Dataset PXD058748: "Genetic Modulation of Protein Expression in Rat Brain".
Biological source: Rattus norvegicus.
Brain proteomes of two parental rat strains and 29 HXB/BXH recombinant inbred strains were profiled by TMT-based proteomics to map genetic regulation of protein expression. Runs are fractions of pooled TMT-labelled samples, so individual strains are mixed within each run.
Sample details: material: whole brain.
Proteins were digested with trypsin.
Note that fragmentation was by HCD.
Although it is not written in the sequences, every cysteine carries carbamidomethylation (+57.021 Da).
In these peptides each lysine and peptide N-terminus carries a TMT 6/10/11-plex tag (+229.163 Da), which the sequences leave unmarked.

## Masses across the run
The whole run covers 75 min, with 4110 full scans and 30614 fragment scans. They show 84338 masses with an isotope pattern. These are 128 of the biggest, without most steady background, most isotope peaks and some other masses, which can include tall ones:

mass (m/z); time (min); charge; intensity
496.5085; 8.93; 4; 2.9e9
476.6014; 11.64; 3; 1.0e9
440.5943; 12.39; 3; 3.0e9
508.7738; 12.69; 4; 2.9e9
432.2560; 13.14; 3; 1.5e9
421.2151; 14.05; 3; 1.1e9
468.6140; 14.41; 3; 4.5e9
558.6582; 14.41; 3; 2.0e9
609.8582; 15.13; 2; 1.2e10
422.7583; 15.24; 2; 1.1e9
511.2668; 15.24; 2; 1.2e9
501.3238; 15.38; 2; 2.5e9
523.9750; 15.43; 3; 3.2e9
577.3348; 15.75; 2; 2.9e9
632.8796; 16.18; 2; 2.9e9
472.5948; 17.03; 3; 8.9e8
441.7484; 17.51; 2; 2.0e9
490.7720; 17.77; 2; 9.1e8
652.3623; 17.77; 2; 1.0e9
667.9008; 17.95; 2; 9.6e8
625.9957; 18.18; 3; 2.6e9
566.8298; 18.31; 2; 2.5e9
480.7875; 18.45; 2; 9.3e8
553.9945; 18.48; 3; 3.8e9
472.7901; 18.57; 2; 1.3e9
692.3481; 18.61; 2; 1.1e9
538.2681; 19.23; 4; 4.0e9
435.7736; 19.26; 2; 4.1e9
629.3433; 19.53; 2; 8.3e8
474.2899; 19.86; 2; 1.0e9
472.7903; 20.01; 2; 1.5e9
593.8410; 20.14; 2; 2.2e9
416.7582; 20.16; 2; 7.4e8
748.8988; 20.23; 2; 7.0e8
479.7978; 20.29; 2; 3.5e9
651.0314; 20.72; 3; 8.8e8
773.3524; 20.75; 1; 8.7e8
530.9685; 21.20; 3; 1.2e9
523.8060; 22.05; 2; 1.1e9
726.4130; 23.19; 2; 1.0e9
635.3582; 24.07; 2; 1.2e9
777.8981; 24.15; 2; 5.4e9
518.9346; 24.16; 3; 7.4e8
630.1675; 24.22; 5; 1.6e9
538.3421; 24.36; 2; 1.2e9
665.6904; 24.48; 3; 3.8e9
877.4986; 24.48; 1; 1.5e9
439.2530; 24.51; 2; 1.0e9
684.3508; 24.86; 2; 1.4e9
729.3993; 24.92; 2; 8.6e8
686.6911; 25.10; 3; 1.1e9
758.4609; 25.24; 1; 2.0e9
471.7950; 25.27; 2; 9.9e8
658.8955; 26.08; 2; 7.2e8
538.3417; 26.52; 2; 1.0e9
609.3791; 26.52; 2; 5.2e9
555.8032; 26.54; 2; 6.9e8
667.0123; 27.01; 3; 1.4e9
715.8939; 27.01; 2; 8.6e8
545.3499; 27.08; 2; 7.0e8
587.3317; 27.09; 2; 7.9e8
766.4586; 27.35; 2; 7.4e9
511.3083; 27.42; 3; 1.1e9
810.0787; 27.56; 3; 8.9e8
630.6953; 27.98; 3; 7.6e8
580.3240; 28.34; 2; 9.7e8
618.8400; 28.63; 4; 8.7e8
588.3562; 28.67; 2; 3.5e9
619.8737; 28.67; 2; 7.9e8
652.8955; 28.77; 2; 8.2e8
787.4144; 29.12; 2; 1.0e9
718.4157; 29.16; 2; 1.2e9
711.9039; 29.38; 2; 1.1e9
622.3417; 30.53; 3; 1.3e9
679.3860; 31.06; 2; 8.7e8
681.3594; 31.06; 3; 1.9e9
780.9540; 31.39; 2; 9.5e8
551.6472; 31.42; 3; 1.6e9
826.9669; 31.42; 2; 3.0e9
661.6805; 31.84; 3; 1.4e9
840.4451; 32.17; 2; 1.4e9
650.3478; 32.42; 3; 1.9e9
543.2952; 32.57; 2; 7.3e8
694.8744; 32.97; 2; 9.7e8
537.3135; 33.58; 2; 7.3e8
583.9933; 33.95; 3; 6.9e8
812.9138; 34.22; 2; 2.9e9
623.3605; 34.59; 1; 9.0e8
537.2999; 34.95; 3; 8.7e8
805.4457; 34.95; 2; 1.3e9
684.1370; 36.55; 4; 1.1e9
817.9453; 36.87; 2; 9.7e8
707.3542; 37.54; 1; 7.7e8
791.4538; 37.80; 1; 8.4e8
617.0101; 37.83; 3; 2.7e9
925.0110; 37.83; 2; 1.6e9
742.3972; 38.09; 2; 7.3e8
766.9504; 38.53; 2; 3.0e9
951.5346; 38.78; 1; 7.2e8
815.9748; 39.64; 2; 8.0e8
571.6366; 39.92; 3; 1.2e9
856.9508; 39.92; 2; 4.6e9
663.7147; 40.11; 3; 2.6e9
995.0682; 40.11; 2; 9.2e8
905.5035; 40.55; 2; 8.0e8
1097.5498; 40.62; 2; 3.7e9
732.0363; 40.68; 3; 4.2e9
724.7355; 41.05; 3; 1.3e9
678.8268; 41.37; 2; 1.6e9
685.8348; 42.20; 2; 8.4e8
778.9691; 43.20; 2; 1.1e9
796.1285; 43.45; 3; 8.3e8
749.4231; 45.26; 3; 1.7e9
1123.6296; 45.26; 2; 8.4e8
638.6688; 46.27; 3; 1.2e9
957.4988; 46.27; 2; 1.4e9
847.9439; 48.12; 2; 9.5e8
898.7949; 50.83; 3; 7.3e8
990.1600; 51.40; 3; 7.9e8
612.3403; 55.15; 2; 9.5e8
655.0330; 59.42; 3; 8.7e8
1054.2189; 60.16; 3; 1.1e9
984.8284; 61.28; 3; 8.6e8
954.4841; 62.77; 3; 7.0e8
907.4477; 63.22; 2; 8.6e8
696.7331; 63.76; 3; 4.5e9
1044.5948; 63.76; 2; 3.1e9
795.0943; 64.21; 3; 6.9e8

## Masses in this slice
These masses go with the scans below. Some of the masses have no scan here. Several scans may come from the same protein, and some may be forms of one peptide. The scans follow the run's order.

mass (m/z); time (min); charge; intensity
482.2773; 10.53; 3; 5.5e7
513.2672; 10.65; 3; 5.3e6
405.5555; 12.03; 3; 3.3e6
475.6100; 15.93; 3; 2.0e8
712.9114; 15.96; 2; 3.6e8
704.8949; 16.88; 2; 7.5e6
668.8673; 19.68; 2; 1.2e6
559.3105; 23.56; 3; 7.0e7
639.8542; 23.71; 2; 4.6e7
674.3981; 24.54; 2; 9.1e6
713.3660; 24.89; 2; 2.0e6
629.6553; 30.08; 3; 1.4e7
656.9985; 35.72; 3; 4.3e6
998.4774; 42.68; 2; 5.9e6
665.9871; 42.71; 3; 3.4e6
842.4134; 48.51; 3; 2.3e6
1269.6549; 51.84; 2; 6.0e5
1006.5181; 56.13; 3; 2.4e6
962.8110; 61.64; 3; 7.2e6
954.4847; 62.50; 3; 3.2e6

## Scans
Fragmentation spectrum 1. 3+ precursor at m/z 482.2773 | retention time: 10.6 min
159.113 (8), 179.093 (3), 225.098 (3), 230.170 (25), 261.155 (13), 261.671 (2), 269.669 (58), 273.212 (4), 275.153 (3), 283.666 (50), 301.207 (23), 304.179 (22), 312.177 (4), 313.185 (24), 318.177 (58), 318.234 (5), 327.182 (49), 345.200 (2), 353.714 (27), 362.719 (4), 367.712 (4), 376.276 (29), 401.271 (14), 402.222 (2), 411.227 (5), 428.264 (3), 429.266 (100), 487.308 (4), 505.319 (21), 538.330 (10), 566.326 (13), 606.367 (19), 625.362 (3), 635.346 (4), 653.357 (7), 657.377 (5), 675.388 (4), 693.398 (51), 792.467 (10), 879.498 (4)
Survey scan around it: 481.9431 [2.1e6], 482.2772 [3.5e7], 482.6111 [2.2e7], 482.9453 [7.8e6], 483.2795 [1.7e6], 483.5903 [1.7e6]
Best match: AQHSVSTEK 99%
What each peak is:
159.113 8 none
179.093 3 none
225.098 3 HS internal
230.170 25 tag ion
261.155 13 none
261.671 2 none
269.669 58 none
273.212 4 a1
275.153 3 b3-NH3²⁺
283.666 50 b3²⁺
301.207 23 b1
304.179 22 none
312.177 4 none
313.185 24 none
318.177 58 b4-H2O²⁺
318.234 5 none
327.182 49 b4²⁺
345.200 2 none
353.714 27 none
362.719 4 none
367.712 4 b5-H2O²⁺
376.276 29 y1
401.271 14 a2
402.222 2 none
411.227 5 b6-H2O²⁺
428.264 3 none
429.266 100 b2
487.308 4 y2-H2O
505.319 21 y2
538.330 10 a3
566.326 13 b3
606.367 19 y3
625.362 3 a4
635.346 4 b4-H2O
653.357 7 b4
657.377 5 none
675.388 4 y4-H2O
693.398 51 y4
792.467 10 y5
879.498 4 y6

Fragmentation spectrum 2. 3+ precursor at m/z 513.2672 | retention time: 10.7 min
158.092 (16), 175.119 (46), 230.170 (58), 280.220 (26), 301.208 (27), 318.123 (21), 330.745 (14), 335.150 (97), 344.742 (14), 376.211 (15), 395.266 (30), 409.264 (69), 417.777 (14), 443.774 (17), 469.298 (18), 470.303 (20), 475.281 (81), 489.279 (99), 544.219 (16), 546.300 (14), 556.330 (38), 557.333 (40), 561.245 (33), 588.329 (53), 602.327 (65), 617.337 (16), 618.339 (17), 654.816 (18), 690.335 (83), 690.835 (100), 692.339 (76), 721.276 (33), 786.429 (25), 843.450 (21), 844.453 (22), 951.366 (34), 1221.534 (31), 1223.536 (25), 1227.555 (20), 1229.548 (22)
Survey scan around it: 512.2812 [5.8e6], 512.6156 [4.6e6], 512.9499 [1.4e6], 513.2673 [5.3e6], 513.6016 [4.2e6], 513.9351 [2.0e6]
Best match: KTECPECR 99%
What each peak is:
158.092 16 y1-NH3
175.119 46 y1
230.170 58 tag ion
280.220 26 none
301.208 27 none
318.123 21 y2-NH3
330.745 14 none
335.150 97 y2
344.742 14 b2²⁺
376.211 15 none
395.266 30 none
409.264 69 b3²⁺
417.777 14 none
443.774 17 none
469.298 18 none
470.303 20 none
475.281 81 none
489.279 99 b4²⁺
544.219 16 y4-NH3
546.300 14 none
556.330 38 none
557.333 40 none
561.245 33 y4
588.329 53 none
602.327 65 b6²⁺
617.337 16 none
618.339 17 none
654.816 18 none
690.335 83 none
690.835 100 none
692.339 76 none
721.276 33 y5
786.429 25 none
843.450 21 none
844.453 22 none
951.366 34 y7
1221.534 31 none
1223.536 25 none
1227.555 20 none
1229.548 22 none

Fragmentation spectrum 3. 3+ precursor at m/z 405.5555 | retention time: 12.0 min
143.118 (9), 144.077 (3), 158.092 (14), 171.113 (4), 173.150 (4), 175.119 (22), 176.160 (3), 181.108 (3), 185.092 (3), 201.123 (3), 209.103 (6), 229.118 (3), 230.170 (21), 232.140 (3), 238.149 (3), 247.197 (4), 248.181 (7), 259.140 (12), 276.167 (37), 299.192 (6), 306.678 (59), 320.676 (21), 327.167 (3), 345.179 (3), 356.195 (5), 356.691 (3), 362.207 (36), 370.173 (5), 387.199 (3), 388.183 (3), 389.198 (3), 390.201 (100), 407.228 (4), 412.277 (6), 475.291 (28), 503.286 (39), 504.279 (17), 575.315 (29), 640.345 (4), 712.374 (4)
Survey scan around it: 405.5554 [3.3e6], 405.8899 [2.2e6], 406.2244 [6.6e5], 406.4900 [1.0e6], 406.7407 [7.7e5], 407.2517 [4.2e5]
Best match: CIHAVETR 99%
What each peak is:
143.118 9 AV-CO internal
144.077 3 none
158.092 14 y1-NH3
171.113 4 AV internal
173.150 4 none
175.119 22 y1
176.160 3 none
181.108 3 HA-CO internal
185.092 3 none
201.123 3 VE-CO internal
209.103 6 HA internal
229.118 3 VE internal
230.170 21 tag ion
232.140 3 none
238.149 3 none
247.197 4 none
248.181 7 none
259.140 12 y2-NH3
276.167 37 y2
299.192 6 none
306.678 59 none
320.676 21 b3²⁺
327.167 3 none
345.179 3 none
356.195 5 b4²⁺
356.691 3 y6²⁺
362.207 36 a1
370.173 5 none
387.199 3 y3-H2O
388.183 3 y3-NH3
389.198 3 none
390.201 100 b1
407.228 4 none
412.277 6 none
475.291 28 a2
503.286 39 b2
504.279 17 y4
575.315 29 y5
640.345 4 b3
712.374 4 y6

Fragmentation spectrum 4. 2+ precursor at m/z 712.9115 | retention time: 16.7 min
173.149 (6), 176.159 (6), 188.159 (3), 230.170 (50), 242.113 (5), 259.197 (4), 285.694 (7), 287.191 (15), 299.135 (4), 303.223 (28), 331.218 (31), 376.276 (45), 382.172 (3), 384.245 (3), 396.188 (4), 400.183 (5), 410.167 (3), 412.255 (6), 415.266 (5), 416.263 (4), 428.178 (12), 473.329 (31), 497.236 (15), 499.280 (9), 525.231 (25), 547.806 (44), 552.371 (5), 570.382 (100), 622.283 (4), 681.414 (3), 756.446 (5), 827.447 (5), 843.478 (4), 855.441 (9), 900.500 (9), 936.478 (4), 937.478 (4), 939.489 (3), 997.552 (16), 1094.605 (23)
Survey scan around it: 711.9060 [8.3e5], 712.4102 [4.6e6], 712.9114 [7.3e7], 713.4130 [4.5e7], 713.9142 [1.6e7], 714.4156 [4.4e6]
Best match: TPPGSGEPPK 99%
What each peak is:
173.149 6 none
176.159 6 none
188.159 3 none
230.170 50 tag ion
242.113 5 PGS internal
259.197 4 none
285.694 7 none
287.191 15 none
299.135 4 PGSG internal
303.223 28 a1
331.218 31 b1
376.276 45 y1
382.172 3 none
384.245 3 none
396.188 4 PPGSG internal
400.183 5 none
410.167 3 none
412.255 6 none
415.266 5 none
416.263 4 none
428.178 12 PGSGE internal
473.329 31 y2
497.236 15 none
499.280 9 y8²⁺
525.231 25 PPGSGE internal
547.806 44 y9²⁺
552.371 5 y3-H2O
570.382 100 y3
622.283 4 none
681.414 3 y4-H2O
756.446 5 y5
827.447 5 a7
843.478 4 y6
855.441 9 b7
900.500 9 y7
936.478 4 none
937.478 4 none
939.489 3 none
997.552 16 y8
1094.605 23 y9

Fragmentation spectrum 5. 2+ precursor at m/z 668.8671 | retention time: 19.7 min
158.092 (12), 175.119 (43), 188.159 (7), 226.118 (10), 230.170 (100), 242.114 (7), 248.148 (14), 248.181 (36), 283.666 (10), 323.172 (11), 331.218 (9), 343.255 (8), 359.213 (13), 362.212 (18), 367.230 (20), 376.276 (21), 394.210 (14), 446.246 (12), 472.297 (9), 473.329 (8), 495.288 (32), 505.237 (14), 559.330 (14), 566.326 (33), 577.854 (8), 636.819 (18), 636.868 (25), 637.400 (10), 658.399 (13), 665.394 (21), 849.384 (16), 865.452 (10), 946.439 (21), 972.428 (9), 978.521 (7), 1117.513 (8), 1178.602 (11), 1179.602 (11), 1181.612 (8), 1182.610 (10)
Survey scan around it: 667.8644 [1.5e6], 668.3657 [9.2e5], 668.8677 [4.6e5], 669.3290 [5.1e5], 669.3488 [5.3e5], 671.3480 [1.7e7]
Best match: ESLVTASASSR 85%; alternatively something unlisted 15%
What each peak is:
158.092 12 y1-NH3
175.119 43 y1
188.159 7 none
226.118 10 none
230.170 100 tag ion
242.114 7 none
248.148 14 none
248.181 36 none
283.666 10 none
323.172 11 none
331.218 9 a1
343.255 8 none
359.213 13 b1
362.212 18 none
367.230 20 none
376.276 21 none
394.210 14 none
446.246 12 b2
472.297 9 none
473.329 8 none
495.288 32 none
505.237 14 none
559.330 14 b3
566.326 33 none
577.854 8 none
636.819 18 none
636.868 25 none
637.400 10 none
658.399 13 b4
665.394 21 none
849.384 16 none
865.452 10 none
946.439 21 none
972.428 9 none
978.521 7 y10
1117.513 8 none
1178.602 11 none
1179.602 11 none
1181.612 8 none
1182.610 10 none

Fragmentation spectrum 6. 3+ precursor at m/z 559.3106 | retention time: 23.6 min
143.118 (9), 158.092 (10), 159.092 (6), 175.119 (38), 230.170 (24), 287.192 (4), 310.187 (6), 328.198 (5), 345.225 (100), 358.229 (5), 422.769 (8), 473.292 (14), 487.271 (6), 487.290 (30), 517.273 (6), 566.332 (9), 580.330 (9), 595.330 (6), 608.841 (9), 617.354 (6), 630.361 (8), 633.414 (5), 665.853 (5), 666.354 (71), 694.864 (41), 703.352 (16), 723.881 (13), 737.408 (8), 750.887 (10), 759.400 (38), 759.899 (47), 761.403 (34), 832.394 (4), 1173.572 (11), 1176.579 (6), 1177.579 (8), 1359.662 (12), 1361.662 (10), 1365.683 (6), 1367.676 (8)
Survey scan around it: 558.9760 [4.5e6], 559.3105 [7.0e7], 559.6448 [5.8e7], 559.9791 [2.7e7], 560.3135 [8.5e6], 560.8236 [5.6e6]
Best match: GAEKEWGDGIR 99%
What each peak is:
143.118 9 none
158.092 10 y1-NH3
159.092 6 immonium W
175.119 38 y1
230.170 24 tag ion
287.192 4 b1
310.187 6 none
328.198 5 y3-NH3
345.225 100 y3
358.229 5 b2
422.769 8 b4²⁺
473.292 14 none
487.271 6 b3
487.290 30 b5²⁺
517.273 6 y5
566.332 9 none
580.330 9 b6²⁺
595.330 6 y8²⁺
608.841 9 b7²⁺
617.354 6 none
630.361 8 none
633.414 5 none
665.853 5 none
666.354 71 b8²⁺
694.864 41 b9²⁺
703.352 16 y6
723.881 13 none
737.408 8 none
750.887 10 none
759.400 38 none
759.899 47 none
761.403 34 none
832.394 4 y7
1173.572 11 none
1176.579 6 none
1177.579 8 none
1359.662 12 none
1361.662 10 none
1365.683 6 none
1367.676 8 none

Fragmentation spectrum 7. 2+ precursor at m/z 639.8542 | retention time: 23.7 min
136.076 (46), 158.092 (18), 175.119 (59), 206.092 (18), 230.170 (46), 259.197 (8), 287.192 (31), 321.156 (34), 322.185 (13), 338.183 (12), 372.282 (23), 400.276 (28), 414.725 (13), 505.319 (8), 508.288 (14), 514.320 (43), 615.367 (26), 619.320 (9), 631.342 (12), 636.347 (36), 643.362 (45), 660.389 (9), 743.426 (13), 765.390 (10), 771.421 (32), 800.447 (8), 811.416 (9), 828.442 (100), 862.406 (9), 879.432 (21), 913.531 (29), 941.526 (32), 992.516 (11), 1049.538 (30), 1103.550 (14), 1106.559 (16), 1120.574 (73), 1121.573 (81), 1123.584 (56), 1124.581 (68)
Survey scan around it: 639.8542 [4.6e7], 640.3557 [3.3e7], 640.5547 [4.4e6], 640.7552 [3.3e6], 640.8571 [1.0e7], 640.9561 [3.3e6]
Best match: GINEQGLYR 99%
What each peak is:
136.076 46 immonium Y
158.092 18 y1-NH3
175.119 59 y1
206.092 18 none
230.170 46 tag ion
259.197 8 a1
287.192 31 b1
321.156 34 y2-NH3
322.185 13 none
338.183 12 y2
372.282 23 a2
400.276 28 b2
414.725 13 none
505.319 8 none
508.288 14 y4
514.320 43 b3
615.367 26 a4
619.320 9 y5-NH3
631.342 12 prec-NH3²⁺
636.347 36 y5
643.362 45 b4
660.389 9 none
743.426 13 a5
765.390 10 y6
771.421 32 b5
800.447 8 a6
811.416 9 b6-NH3
828.442 100 b6
862.406 9 y7-NH3
879.432 21 y7
913.531 29 a7
941.526 32 b7
992.516 11 y8
1049.538 30 none
1103.550 14 none
1106.559 16 none
1120.574 73 none
1121.573 81 none
1123.584 56 none
1124.581 68 none

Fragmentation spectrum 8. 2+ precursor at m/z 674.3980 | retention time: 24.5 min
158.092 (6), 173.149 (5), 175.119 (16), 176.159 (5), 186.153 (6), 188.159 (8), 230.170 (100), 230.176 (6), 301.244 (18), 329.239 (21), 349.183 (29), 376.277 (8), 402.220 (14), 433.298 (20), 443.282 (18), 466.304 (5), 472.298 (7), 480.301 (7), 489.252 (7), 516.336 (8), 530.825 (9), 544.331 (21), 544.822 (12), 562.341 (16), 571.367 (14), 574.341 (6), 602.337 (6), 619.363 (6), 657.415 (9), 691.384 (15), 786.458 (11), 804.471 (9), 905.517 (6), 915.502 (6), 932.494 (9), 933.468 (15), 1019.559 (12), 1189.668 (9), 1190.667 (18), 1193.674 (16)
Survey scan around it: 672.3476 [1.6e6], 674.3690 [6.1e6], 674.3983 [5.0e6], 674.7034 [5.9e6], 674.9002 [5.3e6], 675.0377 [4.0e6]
Best match: VNTLEEGK 99%
What each peak is:
158.092 6 none
173.149 5 none
175.119 16 none
176.159 5 none
186.153 6 none
188.159 8 none
230.170 100 tag ion
230.176 6 none
301.244 18 a1
329.239 21 b1
349.183 29 none
376.277 8 y1
402.220 14 none
433.298 20 y2
443.282 18 b2
466.304 5 none
472.298 7 none
480.301 7 none
489.252 7 none
516.336 8 a3
530.825 9 none
544.331 21 b3
544.822 12 none
562.341 16 y3
571.367 14 none
574.341 6 none
602.337 6 none
619.363 6 none
657.415 9 b4
691.384 15 y4
786.458 11 b5
804.471 9 y5
905.517 6 y6
915.502 6 b6
932.494 9 none
933.468 15 none
1019.559 12 y7
1189.668 9 none
1190.667 18 none
1193.674 16 none
Apparently also in the isolation window: GDSLKEPTSIADSSR, charge 3, m/z 674.37; its peaks: 175.119 = y1 | 349.183 = y3 | 402.220 = b2 | 489.252 = b3 | 602.337 = b4 | 933.468 = y9

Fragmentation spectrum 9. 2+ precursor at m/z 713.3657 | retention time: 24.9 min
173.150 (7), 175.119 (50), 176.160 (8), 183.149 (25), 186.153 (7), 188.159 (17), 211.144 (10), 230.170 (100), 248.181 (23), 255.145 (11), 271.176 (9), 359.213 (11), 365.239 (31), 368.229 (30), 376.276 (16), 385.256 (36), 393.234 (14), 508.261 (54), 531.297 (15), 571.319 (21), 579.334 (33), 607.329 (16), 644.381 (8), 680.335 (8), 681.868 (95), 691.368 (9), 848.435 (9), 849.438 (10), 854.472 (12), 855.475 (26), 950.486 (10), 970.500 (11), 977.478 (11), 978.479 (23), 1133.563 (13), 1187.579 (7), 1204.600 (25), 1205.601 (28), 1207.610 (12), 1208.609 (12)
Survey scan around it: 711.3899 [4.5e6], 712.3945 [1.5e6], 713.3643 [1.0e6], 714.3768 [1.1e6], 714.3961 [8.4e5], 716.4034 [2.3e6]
Best match: YDVM(+15.99)TGEPIR 99%
What each peak is:
173.150 7 none
175.119 50 y1
176.160 8 none
183.149 25 none
186.153 7 none
188.159 17 none
211.144 10 none
230.170 100 tag ion
248.181 23 none
255.145 11 none
271.176 9 y2-NH3
359.213 11 none
365.239 31 a1
368.229 30 y3-NH3
376.276 16 none
385.256 36 y3
393.234 14 b1
508.261 54 b2
531.297 15 none
571.319 21 y5
579.334 33 a3
607.329 16 b3
644.381 8 none
680.335 8 none
681.868 95 none
691.368 9 none
848.435 9 b6-CH4SO
849.438 10 none
854.472 12 y8-CH4SO
855.475 26 none
950.486 10 none
970.500 11 none
977.478 11 b7-CH4SO
978.479 23 none
1133.563 13 none
1187.579 7 none
1204.600 25 none
1205.601 28 none
1207.610 12 none
1208.609 12 none

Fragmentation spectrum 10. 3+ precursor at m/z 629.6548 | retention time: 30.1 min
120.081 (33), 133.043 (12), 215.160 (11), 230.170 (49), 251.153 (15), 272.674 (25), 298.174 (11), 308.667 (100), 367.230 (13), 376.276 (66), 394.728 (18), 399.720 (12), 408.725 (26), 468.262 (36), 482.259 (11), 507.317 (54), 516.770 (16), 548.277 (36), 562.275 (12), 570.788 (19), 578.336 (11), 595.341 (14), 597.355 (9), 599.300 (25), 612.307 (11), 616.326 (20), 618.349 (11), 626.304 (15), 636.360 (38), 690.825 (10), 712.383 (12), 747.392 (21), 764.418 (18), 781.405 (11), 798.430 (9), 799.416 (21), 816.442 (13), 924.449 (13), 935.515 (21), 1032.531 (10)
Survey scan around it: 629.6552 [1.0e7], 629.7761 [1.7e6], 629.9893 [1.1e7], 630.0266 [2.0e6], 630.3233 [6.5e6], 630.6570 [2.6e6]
Best match: RDDLSFCQEMK 99%
What each peak is:
120.081 33 immonium F
133.043 12 immonium C(cam)
215.160 11 none
230.170 49 tag ion
251.153 15 b2²⁺
272.674 25 none
298.174 11 none
308.667 100 b3²⁺
367.230 13 none
376.276 66 y1
394.728 18 none
399.720 12 b5-H2O²⁺
408.725 26 b5²⁺
468.262 36 none
482.259 11 b6²⁺
507.317 54 y2
516.770 16 none
548.277 36 none
562.275 12 b7²⁺
570.788 19 none
578.336 11 none
595.341 14 none
597.355 9 none
599.300 25 b3-NH3
612.307 11 none
616.326 20 b3
618.349 11 y3-H2O
626.304 15 b8²⁺
636.360 38 y3
690.825 10 b9²⁺
712.383 12 b4-NH3
747.392 21 y4-NH3
764.418 18 y4
781.405 11 none
798.430 9 b5-H2O
799.416 21 b5-NH3
816.442 13 b5
924.449 13 y5
935.515 21 none
1032.531 10 none

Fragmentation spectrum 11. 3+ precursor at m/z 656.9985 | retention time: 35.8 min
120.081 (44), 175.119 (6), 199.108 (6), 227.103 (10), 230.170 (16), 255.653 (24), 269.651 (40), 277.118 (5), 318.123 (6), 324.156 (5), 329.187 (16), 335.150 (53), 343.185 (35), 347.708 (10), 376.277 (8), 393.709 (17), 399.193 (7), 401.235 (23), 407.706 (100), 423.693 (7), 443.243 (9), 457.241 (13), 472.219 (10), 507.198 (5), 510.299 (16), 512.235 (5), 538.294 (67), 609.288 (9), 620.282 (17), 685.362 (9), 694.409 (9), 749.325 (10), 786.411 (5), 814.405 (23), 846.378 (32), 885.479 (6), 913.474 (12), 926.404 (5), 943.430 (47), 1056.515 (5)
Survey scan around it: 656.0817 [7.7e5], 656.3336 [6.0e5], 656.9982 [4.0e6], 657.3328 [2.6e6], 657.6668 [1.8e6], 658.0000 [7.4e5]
Best match: GNHFEVLPPELGDCR 99%
What each peak is:
120.081 44 immonium F
175.119 6 y1
199.108 6 PE-CO internal
227.103 10 PE internal
230.170 16 tag ion
255.653 24 none
269.651 40 b3²⁺
277.118 5 FE internal
318.123 6 y2-NH3
324.156 5 PPE internal
329.187 16 none
335.150 53 y2
343.185 35 b4²⁺
347.708 10 none
376.277 8 none
393.709 17 none
399.193 7 b5-NH3²⁺
401.235 23 b2
407.706 100 b5²⁺
423.693 7 y7²⁺
443.243 9 none
457.241 13 b6²⁺
472.219 10 y8²⁺
507.198 5 y4
510.299 16 a3
512.235 5 PELGD internal
538.294 67 b3
609.288 9 PPELGD internal
620.282 17 y5
685.362 9 b4
694.409 9 none
749.325 10 y6
786.411 5 a5
814.405 23 b5
846.378 32 y7
885.479 6 a6
913.474 12 b6
926.404 5 y8-NH3
943.430 47 y8
1056.515 5 y9

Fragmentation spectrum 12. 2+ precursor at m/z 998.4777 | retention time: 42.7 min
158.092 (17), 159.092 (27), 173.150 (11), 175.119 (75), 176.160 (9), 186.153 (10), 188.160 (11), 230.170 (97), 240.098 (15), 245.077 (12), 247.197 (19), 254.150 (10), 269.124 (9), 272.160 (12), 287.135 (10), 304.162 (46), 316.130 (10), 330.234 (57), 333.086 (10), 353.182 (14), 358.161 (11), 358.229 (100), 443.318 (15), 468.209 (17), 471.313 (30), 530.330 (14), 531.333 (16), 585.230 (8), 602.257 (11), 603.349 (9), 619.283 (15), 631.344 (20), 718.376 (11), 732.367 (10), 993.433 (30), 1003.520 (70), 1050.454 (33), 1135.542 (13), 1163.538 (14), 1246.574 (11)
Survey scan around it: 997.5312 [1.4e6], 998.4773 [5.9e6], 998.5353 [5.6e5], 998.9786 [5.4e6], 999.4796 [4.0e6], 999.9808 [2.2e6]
Best match: QICSCDGLTIWEER 99%
What each peak is:
158.092 17 y1-NH3
159.092 27 immonium W
173.150 11 none
175.119 75 y1
176.160 9 none
186.153 10 none
188.160 11 none
230.170 97 tag ion
240.098 15 none
245.077 12 none
247.197 19 none
254.150 10 GLT-H2O internal
269.124 9 none
272.160 12 GLT internal
287.135 10 y2-NH3
304.162 46 y2
316.130 10 WE internal
330.234 57 a1
333.086 10 CDG internal
353.182 14 none
358.161 11 none
358.229 100 b1
443.318 15 a2
468.209 17 none
471.313 30 b2
530.330 14 none
531.333 16 none
585.230 8 none
602.257 11 y4-NH3
603.349 9 a3
619.283 15 y4
631.344 20 b3
718.376 11 b4
732.367 10 y5
993.433 30 b6
1003.520 70 y8
1050.454 33 b7
1135.542 13 a8
1163.538 14 b8
1246.574 11 b9-H2O

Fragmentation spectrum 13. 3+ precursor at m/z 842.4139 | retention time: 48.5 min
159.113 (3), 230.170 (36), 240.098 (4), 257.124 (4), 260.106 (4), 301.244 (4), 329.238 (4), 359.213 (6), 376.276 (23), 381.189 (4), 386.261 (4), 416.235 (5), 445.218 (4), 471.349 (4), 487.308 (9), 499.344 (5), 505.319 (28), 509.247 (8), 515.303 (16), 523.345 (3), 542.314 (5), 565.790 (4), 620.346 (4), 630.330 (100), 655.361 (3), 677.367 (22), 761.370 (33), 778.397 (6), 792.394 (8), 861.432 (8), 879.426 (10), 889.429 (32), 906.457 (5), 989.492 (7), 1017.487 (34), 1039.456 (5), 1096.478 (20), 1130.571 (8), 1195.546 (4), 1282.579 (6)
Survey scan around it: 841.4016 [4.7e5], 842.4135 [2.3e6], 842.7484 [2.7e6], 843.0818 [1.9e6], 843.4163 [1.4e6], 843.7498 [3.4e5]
Best match: EGVDMQQLLSVGCSDGDEK 99%
What each peak is:
159.113 3 none
230.170 36 tag ion
240.098 4 none
257.124 4 QQ internal
260.106 4 MQ internal
301.244 4 none
329.238 4 none
359.213 6 b1
376.276 23 y1
381.189 4 none
386.261 4 none
416.235 5 b2
445.218 4 none
471.349 4 none
487.308 9 a3
499.344 5 none
505.319 28 y2
509.247 8 none
515.303 16 b3
523.345 3 none
542.314 5 none
565.790 4 none
620.346 4 y3
630.330 100 b4
655.361 3 none
677.367 22 y4
761.370 33 b5
778.397 6 none
792.394 8 y5
861.432 8 a6
879.426 10 y6
889.429 32 b6
906.457 5 none
989.492 7 a7
1017.487 34 b7
1039.456 5 y7
1096.478 20 y8
1130.571 8 b8
1195.546 4 y9
1282.579 6 y10

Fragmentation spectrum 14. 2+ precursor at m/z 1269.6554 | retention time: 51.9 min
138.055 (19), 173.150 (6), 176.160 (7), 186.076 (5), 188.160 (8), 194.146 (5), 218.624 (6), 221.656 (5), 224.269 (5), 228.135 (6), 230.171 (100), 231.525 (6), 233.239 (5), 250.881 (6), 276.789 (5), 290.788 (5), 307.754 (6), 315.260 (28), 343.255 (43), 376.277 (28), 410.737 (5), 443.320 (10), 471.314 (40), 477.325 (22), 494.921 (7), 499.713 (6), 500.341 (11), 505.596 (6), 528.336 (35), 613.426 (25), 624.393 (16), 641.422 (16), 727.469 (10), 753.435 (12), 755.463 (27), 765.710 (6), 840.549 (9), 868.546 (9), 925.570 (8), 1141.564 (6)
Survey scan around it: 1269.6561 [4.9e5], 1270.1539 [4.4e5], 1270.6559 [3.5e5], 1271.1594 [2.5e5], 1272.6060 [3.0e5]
Best match: LQGINLGLEDDDGTDEFTK 99%
What each peak is:
138.055 19 none
173.150 6 none
176.160 7 none
186.076 5 none
188.160 8 none
194.146 5 none
218.624 6 none
221.656 5 none
224.269 5 none
228.135 6 IN internal
230.171 100 tag ion
231.525 6 none
233.239 5 none
250.881 6 none
276.789 5 none
290.788 5 none
307.754 6 none
315.260 28 a1
343.255 43 b1
376.277 28 y1
410.737 5 none
443.320 10 a2
471.314 40 b2
477.325 22 y2
494.921 7 none
499.713 6 none
500.341 11 a3
505.596 6 none
528.336 35 b3
613.426 25 a4
624.393 16 y3
641.422 16 b4
727.469 10 a5
753.435 12 y4
755.463 27 b5
765.710 6 none
840.549 9 a6
868.546 9 b6
925.570 8 b7
1141.564 6 y8

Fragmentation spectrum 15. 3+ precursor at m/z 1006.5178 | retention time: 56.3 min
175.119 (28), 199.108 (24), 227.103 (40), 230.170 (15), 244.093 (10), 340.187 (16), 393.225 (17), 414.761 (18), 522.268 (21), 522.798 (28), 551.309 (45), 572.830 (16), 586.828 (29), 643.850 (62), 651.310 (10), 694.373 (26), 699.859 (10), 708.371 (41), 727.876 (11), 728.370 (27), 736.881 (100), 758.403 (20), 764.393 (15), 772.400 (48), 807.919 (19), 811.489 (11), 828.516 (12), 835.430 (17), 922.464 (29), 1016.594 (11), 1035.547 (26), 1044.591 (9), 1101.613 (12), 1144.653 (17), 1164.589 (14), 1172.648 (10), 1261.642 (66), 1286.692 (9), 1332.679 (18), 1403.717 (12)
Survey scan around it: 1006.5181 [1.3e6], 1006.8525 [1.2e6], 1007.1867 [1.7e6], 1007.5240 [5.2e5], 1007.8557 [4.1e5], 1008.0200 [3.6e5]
Best match: RLSLESEGANEGAAAAPELSALEEAFR 99%
What each peak is:
175.119 28 y1
199.108 24 PE-CO internal
227.103 40 PE internal
230.170 15 tag ion
244.093 10 NE internal
340.187 16 PEL internal
393.225 17 y3
414.761 18 b5²⁺
522.268 21 y4
522.798 28 b7²⁺
551.309 45 b8²⁺
572.830 16 none
586.828 29 b9²⁺
643.850 62 b10²⁺
651.310 10 y5
694.373 26 none
699.859 10 b11-NH3²⁺
708.371 41 b11²⁺
727.876 11 b12-H2O²⁺
728.370 27 b12-NH3²⁺
736.881 100 b12²⁺
758.403 20 none
764.393 15 y6
772.400 48 b13²⁺
807.919 19 b14²⁺
811.489 11 b5-NH3
828.516 12 b5
835.430 17 y7
922.464 29 y8
1016.594 11 a7
1035.547 26 y9
1044.591 9 b7
1101.613 12 b8
1144.653 17 a9
1164.589 14 y10
1172.648 10 b9
1261.642 66 y11
1286.692 9 b10
1332.679 18 y12
1403.717 12 y13

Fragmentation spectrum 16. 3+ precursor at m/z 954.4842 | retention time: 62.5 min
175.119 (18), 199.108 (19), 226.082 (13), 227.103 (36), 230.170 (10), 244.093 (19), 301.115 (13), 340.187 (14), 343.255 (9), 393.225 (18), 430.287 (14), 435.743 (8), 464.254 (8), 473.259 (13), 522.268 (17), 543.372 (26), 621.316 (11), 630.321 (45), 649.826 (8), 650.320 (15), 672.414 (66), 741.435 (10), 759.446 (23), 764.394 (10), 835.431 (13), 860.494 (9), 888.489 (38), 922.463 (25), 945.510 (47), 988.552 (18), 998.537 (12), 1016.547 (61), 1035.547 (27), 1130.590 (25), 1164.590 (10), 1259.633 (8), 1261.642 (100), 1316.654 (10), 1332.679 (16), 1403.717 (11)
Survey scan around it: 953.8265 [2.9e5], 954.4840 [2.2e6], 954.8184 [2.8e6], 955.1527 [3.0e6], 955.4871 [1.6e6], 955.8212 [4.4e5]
Compared with scan 15, the neutral mass is about 156.10 Da lighter. Recurring here: scan 15's y6, y7, y8, y9, y10, y11, y12 and y13. Shifted by that mass: that scan's b5 to 672.414 (b4 here), b7 to 888.489 (b6 here), b8 to 945.510 (b7 here), b9 to 1016.547 (b8 here), b10 to 1130.590 (b9 here).
Best match: LSLESEGANEGAAAAPELSALEEAFR 99%
What each peak is:
175.119 18 y1
199.108 19 PE-CO internal
226.082 13 NE-H2O internal
227.103 36 PE internal
230.170 10 tag ion
244.093 19 NE internal
301.115 13 NEG internal
340.187 14 PEL internal
343.255 9 b1
393.225 18 y3
430.287 14 b2
435.743 8 none
464.254 8 none
473.259 13 none
522.268 17 y4
543.372 26 b3
621.316 11 none
630.321 45 none
649.826 8 none
650.320 15 none
672.414 66 b4
741.435 10 b5-H2O
759.446 23 b5
764.394 10 y6
835.431 13 y7
860.494 9 a6
888.489 38 b6
922.463 25 y8
945.510 47 b7
988.552 18 a8
998.537 12 b8-H2O
1016.547 61 b8
1035.547 27 y9
1130.590 25 b9
1164.590 10 y10
1259.633 8 b10
1261.642 100 y11
1316.654 10 b11
1332.679 16 y12
1403.717 11 y13

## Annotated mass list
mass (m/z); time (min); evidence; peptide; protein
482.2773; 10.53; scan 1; AQHSVSTEK; Phpt1
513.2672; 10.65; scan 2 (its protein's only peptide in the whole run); KTECPECR; Bfar (rests on one peptide)
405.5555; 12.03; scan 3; CIHAVETR; Arhgap26
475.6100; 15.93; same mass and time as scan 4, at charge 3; TPPGSGEPPK; Mapt
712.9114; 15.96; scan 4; TPPGSGEPPK; Mapt
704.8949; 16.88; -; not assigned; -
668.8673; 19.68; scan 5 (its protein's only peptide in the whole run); ESLVTASASSR; Sdccag8 (rests on one peptide)
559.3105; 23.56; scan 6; GAEKEWGDGIR; Slc12a5 (or a close relative)
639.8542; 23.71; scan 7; GINEQGLYR; Arhgap26
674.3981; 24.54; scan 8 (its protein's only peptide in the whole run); VNTLEEGK; Nptx1 (rests on one peptide)
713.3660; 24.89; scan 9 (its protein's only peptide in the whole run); YDVM(+15.99)TGEPIR; Slc27a3 (rests on one peptide)
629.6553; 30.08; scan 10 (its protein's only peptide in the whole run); RDDLSFCQEMK; Nf1 (rests on one peptide)
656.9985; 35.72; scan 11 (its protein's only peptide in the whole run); GNHFEVLPPELGDCR; Lrrc8c (rests on one peptide)
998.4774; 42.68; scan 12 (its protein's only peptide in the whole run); QICSCDGLTIWEER; Ccs (rests on one peptide)
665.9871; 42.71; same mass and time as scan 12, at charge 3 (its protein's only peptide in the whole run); QICSCDGLTIWEER; Ccs (rests on one peptide)
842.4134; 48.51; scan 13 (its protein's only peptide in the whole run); EGVDMQQLLSVGCSDGDEK; Pdcd2l (rests on one peptide)
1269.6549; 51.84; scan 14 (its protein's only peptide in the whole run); LQGINLGLEDDDGTDEFTK; Cep97 (rests on one peptide)
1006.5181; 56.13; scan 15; RLSLESEGANEGAAAAPELSALEEAFR; Tppp
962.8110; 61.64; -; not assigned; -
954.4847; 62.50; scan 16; LSLESEGANEGAAAAPELSALEEAFR; Tppp

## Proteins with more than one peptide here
- Scans 3 and 7: 2 peptides of Rho GTPase-activating protein 26 (Arhgap26, A0A8I6APL5). These scans cover residues 396-412 of its 814 residues.
- Scans 15 and 16: 2 peptides of Tubulin polymerization-promoting protein (Tppp, D3ZQL7). These scans cover residues 29-55 of its 218 residues.